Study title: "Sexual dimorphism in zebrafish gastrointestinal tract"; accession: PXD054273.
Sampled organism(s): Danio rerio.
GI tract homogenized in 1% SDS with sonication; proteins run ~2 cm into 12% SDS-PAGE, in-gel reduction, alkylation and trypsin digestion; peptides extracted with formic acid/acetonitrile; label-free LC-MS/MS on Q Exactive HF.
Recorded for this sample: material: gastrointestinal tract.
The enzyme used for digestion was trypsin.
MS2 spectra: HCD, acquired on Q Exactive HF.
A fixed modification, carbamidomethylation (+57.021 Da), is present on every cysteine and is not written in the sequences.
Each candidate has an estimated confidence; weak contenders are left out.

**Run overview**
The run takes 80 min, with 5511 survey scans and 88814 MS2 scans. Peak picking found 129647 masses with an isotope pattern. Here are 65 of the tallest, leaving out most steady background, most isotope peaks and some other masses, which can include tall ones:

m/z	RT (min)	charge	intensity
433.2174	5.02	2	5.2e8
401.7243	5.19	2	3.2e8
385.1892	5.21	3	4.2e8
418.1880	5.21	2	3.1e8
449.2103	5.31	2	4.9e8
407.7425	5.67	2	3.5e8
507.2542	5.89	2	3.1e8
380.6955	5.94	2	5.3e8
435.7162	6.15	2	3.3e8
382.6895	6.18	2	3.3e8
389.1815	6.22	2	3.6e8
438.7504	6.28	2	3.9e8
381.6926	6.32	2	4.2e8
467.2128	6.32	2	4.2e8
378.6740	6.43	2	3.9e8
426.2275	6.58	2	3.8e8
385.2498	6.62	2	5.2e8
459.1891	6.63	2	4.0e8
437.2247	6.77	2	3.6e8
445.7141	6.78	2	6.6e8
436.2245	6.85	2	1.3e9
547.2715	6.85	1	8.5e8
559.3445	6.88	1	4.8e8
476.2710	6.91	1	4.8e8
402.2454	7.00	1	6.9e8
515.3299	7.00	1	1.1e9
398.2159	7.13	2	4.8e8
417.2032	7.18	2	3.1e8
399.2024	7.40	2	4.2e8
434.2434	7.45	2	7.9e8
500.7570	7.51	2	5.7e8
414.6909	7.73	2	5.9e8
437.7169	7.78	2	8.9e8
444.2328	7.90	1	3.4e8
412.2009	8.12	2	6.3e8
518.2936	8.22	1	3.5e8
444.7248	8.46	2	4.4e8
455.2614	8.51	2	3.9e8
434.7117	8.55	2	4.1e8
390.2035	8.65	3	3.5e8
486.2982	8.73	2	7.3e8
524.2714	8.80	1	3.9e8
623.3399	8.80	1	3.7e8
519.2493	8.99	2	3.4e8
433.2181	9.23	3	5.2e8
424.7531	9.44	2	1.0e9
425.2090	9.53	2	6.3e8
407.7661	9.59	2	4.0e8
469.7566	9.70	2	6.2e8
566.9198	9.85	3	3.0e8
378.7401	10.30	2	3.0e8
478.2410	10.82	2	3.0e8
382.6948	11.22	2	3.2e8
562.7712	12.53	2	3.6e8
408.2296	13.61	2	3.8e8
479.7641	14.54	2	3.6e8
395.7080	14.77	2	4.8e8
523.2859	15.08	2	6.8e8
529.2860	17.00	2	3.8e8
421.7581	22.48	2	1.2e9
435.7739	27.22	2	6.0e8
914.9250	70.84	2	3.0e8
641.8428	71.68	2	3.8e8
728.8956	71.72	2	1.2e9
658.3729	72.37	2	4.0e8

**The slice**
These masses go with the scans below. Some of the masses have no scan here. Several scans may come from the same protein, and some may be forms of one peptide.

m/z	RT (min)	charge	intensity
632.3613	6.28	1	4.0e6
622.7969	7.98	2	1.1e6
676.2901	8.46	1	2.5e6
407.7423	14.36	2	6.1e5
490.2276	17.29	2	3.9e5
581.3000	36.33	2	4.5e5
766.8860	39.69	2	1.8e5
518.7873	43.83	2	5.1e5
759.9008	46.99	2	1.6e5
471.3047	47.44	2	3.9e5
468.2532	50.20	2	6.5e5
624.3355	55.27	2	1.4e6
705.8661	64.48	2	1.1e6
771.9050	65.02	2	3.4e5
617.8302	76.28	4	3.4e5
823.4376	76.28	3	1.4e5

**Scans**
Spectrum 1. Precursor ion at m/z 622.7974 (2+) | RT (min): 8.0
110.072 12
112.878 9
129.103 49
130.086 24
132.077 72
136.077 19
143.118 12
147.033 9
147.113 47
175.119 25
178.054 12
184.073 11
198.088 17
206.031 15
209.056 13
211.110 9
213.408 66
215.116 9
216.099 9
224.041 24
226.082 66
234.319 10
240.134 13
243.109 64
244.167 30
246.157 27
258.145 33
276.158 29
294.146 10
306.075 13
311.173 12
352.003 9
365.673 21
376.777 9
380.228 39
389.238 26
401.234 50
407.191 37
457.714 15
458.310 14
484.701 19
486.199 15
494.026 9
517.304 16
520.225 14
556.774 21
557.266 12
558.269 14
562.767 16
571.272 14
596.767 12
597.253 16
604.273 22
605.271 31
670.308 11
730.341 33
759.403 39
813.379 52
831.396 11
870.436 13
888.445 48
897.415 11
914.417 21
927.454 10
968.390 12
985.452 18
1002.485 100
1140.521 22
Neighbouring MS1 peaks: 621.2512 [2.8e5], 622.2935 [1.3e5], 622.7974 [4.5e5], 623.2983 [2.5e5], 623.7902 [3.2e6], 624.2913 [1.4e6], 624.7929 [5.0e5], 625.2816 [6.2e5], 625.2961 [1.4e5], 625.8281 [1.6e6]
Assigned peaks: 1002.485 y8; 226.082 b2-NH3; 243.109 b2; 129.103 y1-H2O; 888.445 y7; 147.113 y1; 759.403 y6; 258.145 y2-H2O; 276.158 y2; 389.238 y3; 130.086 y1-NH3; 556.774 y9-H2O^2; 985.452 y8-NH3; 517.304 y4; 486.199 b4; 870.436 y7-H2O; 557.266 y9-NH3^2; 215.116 a2
Possible peptides:
1. NQNENQQLEK - 99%
Source protein: C-type mannose receptor 2-like isoform X2 (si:ch211-63p21.3, A0AB32TYR3)

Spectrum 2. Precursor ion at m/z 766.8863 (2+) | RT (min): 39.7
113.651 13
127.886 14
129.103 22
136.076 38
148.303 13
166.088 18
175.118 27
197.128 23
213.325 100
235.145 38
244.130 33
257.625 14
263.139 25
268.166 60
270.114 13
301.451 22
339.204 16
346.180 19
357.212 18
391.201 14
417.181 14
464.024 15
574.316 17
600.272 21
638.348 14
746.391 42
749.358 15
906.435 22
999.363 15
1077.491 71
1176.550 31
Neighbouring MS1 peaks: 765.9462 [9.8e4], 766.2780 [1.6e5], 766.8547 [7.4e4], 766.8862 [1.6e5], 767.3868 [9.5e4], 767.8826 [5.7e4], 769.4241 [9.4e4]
Assigned peaks: 1077.491 y10; 268.166 b3-H2O; 746.391 y7; 1176.550 y11; 175.118 y1; 906.435 y8; 346.180 y3; 357.212 b4; 339.204 b4-H2O
Possible peptides:
1. VSVAVGNCPGFVGNR - 90%
Source protein: Peroxisomal bifunctional enzyme (ehhadh, Q6NYL3)

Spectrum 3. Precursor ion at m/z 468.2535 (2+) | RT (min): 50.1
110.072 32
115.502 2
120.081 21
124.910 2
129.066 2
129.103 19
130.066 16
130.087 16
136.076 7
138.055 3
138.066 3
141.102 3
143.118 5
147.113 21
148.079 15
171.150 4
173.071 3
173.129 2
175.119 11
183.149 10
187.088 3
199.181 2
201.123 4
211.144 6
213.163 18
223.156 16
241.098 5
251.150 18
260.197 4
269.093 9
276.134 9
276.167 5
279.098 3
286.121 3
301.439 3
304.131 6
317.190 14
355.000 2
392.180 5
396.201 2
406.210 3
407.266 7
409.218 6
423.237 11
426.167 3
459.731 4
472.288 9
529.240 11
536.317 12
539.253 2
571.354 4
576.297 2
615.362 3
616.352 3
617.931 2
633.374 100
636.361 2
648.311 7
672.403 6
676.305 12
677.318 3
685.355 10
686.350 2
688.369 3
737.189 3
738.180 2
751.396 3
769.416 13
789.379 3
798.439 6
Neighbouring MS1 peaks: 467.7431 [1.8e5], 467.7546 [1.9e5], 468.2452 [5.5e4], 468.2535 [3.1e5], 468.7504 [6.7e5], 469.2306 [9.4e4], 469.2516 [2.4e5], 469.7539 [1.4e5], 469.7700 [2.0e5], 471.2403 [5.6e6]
Assigned peaks: 110.072 H immonium; 147.113 y1; 120.081 F immonium; 129.103 y1-H2O; 251.150 b2; 223.156 a2; 130.087 y1-NH3; 676.305 b5; 529.240 b4; 685.355 y5; 407.266 y3; 648.311 a5; 136.076 Y immonium; 798.439 y6; 392.180 internal LYD; 260.197 y2; 426.167 internal YDF; 396.201 b3-H2O; 539.253 internal LYDF
Possible peptides:
1. HLYDFLK - 99%
Source protein: Serine/threonine-protein phosphatase 4 regulatory subunit 1 (ppp4r1l, A0AC58JW51)

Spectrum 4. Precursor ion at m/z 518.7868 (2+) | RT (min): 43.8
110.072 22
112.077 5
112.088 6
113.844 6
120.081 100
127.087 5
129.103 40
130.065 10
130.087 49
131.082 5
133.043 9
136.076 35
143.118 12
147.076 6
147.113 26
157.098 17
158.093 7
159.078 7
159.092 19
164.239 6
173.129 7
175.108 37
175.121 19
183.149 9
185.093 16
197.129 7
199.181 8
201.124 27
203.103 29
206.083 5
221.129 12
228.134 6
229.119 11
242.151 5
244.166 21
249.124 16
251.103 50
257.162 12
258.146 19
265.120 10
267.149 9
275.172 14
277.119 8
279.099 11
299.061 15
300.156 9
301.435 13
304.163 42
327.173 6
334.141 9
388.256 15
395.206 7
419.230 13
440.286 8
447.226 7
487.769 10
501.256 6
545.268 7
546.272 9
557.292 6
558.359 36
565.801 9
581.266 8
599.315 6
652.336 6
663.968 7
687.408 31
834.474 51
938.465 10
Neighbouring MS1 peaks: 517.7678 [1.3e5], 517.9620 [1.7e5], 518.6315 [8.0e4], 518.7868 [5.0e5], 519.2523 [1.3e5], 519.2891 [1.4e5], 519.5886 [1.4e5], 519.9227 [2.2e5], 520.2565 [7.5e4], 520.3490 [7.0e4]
Assigned peaks: 120.081 F immonium; 834.474 y7; 130.087 y1-NH3; 129.103 y1-H2O; 175.108 a2; 558.359 y5; 687.408 y6; 203.103 b2; 147.113 y1; 258.146 y2-NH3; 185.093 b2-H2O; 388.256 y3; 275.172 y2; 257.162 y2-H2O; 300.156 internal EGL; 334.141 internal FEG; 447.226 internal FEGL
Possible peptides:
1. TTFEGLIQK - 99%
Source protein: Protein transport protein Sec31A (sec31a, Q7SYD5)

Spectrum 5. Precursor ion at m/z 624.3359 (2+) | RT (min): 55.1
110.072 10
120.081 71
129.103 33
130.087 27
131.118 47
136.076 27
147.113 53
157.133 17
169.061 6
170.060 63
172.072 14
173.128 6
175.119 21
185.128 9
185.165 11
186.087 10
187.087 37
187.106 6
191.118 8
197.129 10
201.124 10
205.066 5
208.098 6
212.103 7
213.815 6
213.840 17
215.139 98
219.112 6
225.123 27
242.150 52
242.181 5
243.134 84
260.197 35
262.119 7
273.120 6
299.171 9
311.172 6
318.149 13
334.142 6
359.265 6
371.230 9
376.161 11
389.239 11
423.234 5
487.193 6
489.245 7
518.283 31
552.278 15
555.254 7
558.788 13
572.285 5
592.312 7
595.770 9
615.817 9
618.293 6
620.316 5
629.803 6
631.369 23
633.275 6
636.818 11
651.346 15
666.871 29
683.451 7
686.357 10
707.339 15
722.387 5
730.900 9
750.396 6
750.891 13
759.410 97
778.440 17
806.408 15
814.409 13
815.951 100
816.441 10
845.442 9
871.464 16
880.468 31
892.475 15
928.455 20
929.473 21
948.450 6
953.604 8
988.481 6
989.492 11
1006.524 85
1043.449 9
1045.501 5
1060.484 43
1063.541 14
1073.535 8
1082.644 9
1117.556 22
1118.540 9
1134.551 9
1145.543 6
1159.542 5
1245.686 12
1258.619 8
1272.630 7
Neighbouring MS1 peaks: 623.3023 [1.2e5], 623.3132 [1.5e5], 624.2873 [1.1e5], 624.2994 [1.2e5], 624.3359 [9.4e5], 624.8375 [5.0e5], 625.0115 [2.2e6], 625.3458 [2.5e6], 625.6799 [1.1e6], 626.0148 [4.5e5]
Assigned peaks: 1006.524 y8; 120.081 F immonium; 147.113 y1; 242.150 b2; 260.197 y2; 129.103 y1-H2O; 518.283 y4; 225.123 b2-NH3; 130.087 y1-NH3; 631.369 y5; 1117.556 y9-NH3; 778.440 y6; 892.475 y7; 558.788 y9-H2O^2; 989.492 y8-NH3; 376.161 internal NNF; 389.239 y3; 615.817 precursor-NH3^2; 371.230 y3-H2O; 489.245 internal NNFI; 988.481 b8
Possible peptides:
1. LQNNFIEEIK - 99%
Source protein: Lumican (lum, Q6IQQ7)

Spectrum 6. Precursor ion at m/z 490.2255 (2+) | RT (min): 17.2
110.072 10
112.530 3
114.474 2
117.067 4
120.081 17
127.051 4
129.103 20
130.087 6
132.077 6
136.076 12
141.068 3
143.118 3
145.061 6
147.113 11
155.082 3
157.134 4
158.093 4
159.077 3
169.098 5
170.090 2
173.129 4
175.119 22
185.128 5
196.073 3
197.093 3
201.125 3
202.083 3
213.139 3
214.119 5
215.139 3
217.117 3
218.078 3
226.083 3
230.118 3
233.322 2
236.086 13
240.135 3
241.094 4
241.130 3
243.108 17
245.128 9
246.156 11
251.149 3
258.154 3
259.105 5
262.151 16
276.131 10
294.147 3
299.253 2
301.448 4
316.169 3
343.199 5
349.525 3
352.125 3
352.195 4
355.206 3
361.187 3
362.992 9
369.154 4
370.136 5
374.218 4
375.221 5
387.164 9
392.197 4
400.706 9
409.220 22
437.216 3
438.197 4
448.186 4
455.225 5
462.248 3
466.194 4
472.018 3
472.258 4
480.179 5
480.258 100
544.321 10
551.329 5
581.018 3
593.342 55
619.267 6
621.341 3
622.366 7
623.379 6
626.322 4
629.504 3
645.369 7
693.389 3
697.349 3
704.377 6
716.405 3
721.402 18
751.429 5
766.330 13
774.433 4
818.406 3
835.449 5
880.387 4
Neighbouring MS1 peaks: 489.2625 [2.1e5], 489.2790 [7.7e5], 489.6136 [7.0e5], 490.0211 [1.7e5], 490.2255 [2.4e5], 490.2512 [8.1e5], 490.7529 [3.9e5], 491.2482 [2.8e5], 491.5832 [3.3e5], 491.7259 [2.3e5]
Assigned peaks: 175.119 y1; 120.081 F immonium; 766.330 y6; 246.156 y2; 619.267 b5; 214.119 b2; 880.387 y7; 158.093 y1-NH3; 197.093 b2-NH3; 361.187 b3
Possible peptides:
1. VNFEEDAR - 90%
Source protein: Protein transport protein Sec31A (sec31a, Q7SYD5)

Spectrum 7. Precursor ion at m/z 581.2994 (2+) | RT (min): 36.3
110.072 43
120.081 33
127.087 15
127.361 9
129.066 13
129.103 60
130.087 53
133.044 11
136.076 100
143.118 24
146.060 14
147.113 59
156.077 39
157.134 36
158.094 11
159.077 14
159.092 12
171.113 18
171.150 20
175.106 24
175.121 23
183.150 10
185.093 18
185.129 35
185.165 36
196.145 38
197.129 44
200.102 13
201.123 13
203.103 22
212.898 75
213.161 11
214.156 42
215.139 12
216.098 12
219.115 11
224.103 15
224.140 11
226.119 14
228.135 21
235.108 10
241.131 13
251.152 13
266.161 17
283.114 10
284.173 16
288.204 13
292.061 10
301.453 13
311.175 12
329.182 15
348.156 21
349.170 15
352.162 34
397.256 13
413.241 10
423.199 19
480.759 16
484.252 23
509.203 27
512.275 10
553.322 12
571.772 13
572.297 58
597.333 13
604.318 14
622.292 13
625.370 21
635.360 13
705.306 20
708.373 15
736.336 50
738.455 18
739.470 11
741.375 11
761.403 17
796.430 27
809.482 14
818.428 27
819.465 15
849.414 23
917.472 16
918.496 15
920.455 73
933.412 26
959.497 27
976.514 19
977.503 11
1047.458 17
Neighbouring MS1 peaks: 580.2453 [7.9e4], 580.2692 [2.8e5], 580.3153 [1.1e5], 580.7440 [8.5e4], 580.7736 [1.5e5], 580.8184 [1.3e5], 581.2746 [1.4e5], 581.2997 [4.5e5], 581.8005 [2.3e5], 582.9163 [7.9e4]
Assigned peaks: 920.455 y8; 129.103 y1-H2O; 147.113 y1; 572.297 precursor-H2O^2; 130.087 y1-NH3; 736.336 y6; 214.156 a2; 509.203 y4; 849.414 y7; 349.170 y3; 622.292 y5; 133.044 C(cam) immonium; 224.140 b2-H2O
Possible peptides:
1. QIALNLCSDK - 99%
Source protein: Serine/threonine-protein phosphatase 4 regulatory subunit 1 (ppp4r1l, A0AC58JW51)

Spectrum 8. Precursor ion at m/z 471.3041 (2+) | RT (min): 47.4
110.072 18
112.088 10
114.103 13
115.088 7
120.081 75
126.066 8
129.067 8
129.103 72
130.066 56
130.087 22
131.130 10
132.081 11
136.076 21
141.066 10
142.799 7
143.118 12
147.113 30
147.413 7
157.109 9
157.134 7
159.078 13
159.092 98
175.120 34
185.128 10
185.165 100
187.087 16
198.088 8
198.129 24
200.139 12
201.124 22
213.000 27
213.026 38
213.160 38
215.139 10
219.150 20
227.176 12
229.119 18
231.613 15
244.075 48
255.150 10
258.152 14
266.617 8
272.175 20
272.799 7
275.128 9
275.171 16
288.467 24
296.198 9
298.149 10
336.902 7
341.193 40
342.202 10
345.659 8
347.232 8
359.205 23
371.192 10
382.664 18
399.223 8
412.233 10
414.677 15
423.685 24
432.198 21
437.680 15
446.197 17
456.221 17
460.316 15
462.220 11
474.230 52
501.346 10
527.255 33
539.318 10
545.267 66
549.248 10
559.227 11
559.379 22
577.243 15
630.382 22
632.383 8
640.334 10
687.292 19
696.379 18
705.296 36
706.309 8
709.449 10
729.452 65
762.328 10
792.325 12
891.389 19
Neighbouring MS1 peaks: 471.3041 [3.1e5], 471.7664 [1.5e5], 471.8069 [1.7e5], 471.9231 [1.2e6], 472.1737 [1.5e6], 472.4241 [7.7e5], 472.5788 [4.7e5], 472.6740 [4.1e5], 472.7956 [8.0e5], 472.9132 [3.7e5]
Assigned peaks: 185.165 a2; 129.103 y1-H2O; 729.452 y6; 213.160 b2; 147.113 y1; 130.087 y1-NH3; 630.382 y5; 275.171 y2; 501.346 y4
Possible peptides:
1. LVVEILQK - 75%
Source protein: Serine/threonine-protein phosphatase 4 regulatory subunit 1 (ppp4r1l, A0AC58JW51), if the peptide is right

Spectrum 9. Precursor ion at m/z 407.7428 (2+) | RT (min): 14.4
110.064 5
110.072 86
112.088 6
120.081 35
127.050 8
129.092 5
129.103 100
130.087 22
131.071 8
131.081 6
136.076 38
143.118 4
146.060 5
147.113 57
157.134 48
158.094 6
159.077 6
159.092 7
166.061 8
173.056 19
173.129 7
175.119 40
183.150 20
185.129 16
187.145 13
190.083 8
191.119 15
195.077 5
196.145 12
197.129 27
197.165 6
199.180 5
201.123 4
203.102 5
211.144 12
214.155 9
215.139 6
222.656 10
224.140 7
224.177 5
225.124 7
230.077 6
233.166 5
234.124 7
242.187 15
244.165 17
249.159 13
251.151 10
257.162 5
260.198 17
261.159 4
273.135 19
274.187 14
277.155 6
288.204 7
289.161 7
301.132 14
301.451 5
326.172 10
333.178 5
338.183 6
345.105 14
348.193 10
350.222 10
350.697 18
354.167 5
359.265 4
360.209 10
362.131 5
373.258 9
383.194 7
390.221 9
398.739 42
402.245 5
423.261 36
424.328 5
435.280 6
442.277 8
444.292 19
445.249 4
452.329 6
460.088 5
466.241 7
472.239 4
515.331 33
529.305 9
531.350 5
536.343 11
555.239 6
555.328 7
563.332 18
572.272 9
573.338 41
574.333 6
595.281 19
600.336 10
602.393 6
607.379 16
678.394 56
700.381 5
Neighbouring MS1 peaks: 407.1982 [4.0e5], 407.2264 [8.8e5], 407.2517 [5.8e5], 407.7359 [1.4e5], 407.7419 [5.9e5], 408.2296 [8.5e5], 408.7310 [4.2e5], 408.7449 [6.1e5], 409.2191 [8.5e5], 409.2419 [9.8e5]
Assigned peaks: 398.739 precursor-H2O^2; 573.338 y5; 175.119 y1; 444.292 y4; 274.187 y2; 373.258 y3; 214.155 a2; 224.140 b2-H2O; 225.124 b2-NH3; 555.328 y5-H2O; 112.088 R-NH3 immonium; 158.094 y1-NH3; 354.167 b3-NH3; 257.162 y2-NH3
Possible peptides:
1. QLEAVVR - 90%
Source protein: DNA replication licensing factor MCM5 (mcm5, Q6NV07)

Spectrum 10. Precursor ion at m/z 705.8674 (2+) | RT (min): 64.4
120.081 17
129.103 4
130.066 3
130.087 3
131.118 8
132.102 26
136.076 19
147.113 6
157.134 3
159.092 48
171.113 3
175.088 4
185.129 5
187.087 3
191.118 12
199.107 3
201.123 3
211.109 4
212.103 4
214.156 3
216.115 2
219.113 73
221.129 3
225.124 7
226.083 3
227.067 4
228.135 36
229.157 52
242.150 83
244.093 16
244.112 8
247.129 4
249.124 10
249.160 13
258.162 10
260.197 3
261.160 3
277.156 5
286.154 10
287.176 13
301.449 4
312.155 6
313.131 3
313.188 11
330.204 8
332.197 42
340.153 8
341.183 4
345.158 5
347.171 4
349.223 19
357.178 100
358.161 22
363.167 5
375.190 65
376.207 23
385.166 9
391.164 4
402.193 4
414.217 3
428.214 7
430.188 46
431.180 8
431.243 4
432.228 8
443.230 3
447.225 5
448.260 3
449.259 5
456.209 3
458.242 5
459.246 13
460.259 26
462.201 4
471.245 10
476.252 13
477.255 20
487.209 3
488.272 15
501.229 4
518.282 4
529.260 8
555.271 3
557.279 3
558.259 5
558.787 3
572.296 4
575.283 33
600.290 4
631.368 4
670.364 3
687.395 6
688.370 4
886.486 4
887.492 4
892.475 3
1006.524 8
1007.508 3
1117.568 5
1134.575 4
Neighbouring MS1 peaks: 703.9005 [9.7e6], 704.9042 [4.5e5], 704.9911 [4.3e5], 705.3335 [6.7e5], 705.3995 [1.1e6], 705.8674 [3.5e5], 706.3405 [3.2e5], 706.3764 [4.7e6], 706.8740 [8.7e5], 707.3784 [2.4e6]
Compared with scan 5, this peptide measures about 163.06 Da heavier. Recurring here: scan 5's y1, y2, y4, y5, y7 and y8.
Assigned peaks: 136.076 Y immonium; 120.081 F immonium; 249.160 a2; 1006.524 y8; 147.113 y1; 277.156 b2; 1117.568 y9-NH3; 518.282 y4; 631.368 y5; 1134.575 y9; 129.103 y1-H2O; 558.787 y9-H2O^2; 892.475 y7; 130.087 y1-NH3; 260.197 y2
Possible peptides:
1. YLQNNFIEEIK - 75%
Source protein: Lumican (lum, Q6IQQ7), if the peptide is right

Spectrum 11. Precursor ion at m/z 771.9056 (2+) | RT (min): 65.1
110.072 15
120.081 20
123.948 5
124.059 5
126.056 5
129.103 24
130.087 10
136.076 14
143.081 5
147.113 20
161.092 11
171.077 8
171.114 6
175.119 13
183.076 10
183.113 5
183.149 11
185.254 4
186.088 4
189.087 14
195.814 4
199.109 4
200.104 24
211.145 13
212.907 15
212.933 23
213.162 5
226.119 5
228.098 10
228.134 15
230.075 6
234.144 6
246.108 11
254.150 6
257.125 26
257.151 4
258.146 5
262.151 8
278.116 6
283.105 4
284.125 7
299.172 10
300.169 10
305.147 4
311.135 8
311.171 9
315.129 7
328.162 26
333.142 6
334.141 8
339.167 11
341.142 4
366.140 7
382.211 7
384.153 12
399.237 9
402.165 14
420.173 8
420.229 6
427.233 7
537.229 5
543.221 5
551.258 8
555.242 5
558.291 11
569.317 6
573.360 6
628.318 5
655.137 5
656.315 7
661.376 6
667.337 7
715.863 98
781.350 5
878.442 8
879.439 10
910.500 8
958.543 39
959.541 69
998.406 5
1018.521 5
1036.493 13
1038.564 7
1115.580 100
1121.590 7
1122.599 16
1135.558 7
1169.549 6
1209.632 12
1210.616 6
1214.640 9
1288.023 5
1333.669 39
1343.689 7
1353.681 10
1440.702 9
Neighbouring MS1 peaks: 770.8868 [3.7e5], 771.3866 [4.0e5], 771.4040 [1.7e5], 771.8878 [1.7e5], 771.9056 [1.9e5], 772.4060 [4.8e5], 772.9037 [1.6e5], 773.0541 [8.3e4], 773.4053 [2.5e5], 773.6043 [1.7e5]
Assigned peaks: 1115.580 y11; 328.162 b4; 257.125 b3; 129.103 y1-H2O; 200.104 b2; 147.113 y1; 228.134 internal GAV; 558.291 y11^2; 300.169 a4; 183.076 b2-NH3; 130.087 y1-NH3; 399.237 a5; 1214.640 y12; 311.135 b4-NH3; 427.233 b5; 284.125 internal PAD; 573.360 y5; 1018.521 y10; 543.221 internal PADMGA; 258.146 y2-H2O
Possible peptides:
1. AQGAVPADMGALLAEK via the M+1 peak - 90%
Source protein: Protein transport protein Sec31A (sec31a, Q7SYD5)

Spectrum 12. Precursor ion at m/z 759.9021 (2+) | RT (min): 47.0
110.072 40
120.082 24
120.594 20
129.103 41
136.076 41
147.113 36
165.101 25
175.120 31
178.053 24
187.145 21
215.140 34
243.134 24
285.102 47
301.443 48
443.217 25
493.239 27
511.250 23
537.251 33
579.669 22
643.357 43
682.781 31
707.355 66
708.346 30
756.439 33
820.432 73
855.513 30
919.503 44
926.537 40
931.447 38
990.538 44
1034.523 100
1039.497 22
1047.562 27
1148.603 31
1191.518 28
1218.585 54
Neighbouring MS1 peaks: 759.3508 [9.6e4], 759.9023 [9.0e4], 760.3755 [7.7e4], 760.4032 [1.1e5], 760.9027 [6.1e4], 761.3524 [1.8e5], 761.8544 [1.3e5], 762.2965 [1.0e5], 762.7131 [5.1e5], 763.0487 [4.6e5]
Assigned peaks: 820.432 y8; 707.355 y7; 990.538 y10; 919.503 y9; 926.537 y10-CH4SO; 215.140 a2; 537.251 y5; 756.439 y8-CH4SO; 1148.603 y12; 175.120 y1; 243.134 b2; 511.250 b5-H2O
Possible peptides:
1. EIQSAAVIGLGTM[+15.9949]GR - 98%
Source protein: Peroxisomal bifunctional enzyme (ehhadh, Q6NYL3)

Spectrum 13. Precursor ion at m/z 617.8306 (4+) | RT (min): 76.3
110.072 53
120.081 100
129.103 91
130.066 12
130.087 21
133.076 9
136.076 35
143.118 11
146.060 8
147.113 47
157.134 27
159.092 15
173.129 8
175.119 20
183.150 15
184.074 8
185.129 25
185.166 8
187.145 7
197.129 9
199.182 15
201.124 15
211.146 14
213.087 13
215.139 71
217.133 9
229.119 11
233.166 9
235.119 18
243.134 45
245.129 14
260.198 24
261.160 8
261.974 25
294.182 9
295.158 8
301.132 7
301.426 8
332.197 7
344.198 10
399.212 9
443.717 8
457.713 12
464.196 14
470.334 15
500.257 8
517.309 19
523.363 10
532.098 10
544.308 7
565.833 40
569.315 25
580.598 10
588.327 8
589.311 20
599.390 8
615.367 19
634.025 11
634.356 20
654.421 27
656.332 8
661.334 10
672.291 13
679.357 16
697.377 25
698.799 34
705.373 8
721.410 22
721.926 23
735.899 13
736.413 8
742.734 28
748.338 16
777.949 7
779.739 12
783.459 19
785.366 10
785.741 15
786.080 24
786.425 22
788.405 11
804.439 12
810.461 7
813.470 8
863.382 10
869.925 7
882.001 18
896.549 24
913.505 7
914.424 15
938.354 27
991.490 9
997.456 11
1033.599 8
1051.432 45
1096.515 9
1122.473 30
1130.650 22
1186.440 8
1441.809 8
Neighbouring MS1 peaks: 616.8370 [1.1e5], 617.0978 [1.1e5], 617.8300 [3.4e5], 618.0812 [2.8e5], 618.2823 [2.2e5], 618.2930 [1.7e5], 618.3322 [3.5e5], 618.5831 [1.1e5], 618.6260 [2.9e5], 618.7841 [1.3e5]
Assigned peaks: 129.103 y1-H2O; 215.139 a2; 110.072 H immonium; 147.113 y1; 243.134 b2; 565.833 y10^2; 136.076 Y immonium; 742.734 y19^3; 654.421 y6; 786.080 y20^3 isotope; 896.549 y8; 260.198 y2; 721.410 y13^2; 1130.650 y10; 130.087 y1-NH3; 634.356 y17^3 isotope; 517.309 y9^2; 783.459 y7; 615.367 y11^2; 882.001 y16^2; 914.424 b7; 785.741 y20^3; 470.334 y4; 464.196 internal YYH; 457.713 b7^2; 634.025 y17^3; 661.334 internal PHLEPS; 1033.599 y9; 1441.809 y13; 813.470 y15^2; 588.327 y16^3; 777.949 y14^2; 187.145 y3^2
Possible peptides:
1. LEYYHHALPDVPHLEPSPLLK - 99%
Source protein: Peroxisomal bifunctional enzyme (ehhadh, Q6NYL3)

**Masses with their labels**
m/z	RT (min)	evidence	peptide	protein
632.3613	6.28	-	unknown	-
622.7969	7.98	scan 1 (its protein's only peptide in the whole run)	NQNENQQLEK	si:ch211-63p21.3 (rests on one peptide)
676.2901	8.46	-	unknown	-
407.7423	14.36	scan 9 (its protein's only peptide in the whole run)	QLEAVVR	mcm5 (rests on one peptide)
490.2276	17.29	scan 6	VNFEEDAR	sec31a
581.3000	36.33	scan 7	QIALNLCSDK	ppp4r1l
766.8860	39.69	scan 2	VSVAVGNCPGFVGNR	ehhadh
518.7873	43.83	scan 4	TTFEGLIQK	sec31a
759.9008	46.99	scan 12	EIQSAAVIGLGTM[+15.9949]GR	ehhadh
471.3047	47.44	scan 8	LVVEILQK (uncertain)	ppp4r1l, if the peptide is right
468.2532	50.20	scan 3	HLYDFLK	ppp4r1l
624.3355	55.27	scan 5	LQNNFIEEIK	lum
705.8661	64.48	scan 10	YLQNNFIEEIK (uncertain)	lum, if the peptide is right
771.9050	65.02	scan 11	AQGAVPADMGALLAEK via the M+1 peak	sec31a
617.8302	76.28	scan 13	LEYYHHALPDVPHLEPSPLLK	ehhadh
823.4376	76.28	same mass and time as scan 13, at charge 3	LEYYHHALPDVPHLEPSPLLK	ehhadh

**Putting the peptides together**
- Scans 2, 12 and 13: 3 peptides of Peroxisomal bifunctional enzyme (ehhadh, Q6NYL3). These scans cover residues 294-308, 464-478 and 674-694 of its 718 residues.
- Scans 3 and 7: 2 peptides of Serine/threonine-protein phosphatase 4 regulatory subunit 1 (ppp4r1l, A0AC58JW51). These scans cover residues 713-719 and 773-782 of its 933 residues. Scan 8 may belong here too.
- Scans 4, 6 and 11: 3 peptides of Protein transport protein Sec31A (sec31a, Q7SYD5). These scans cover residues 477-484, 734-749 and 1155-1163 of its 1254 residues.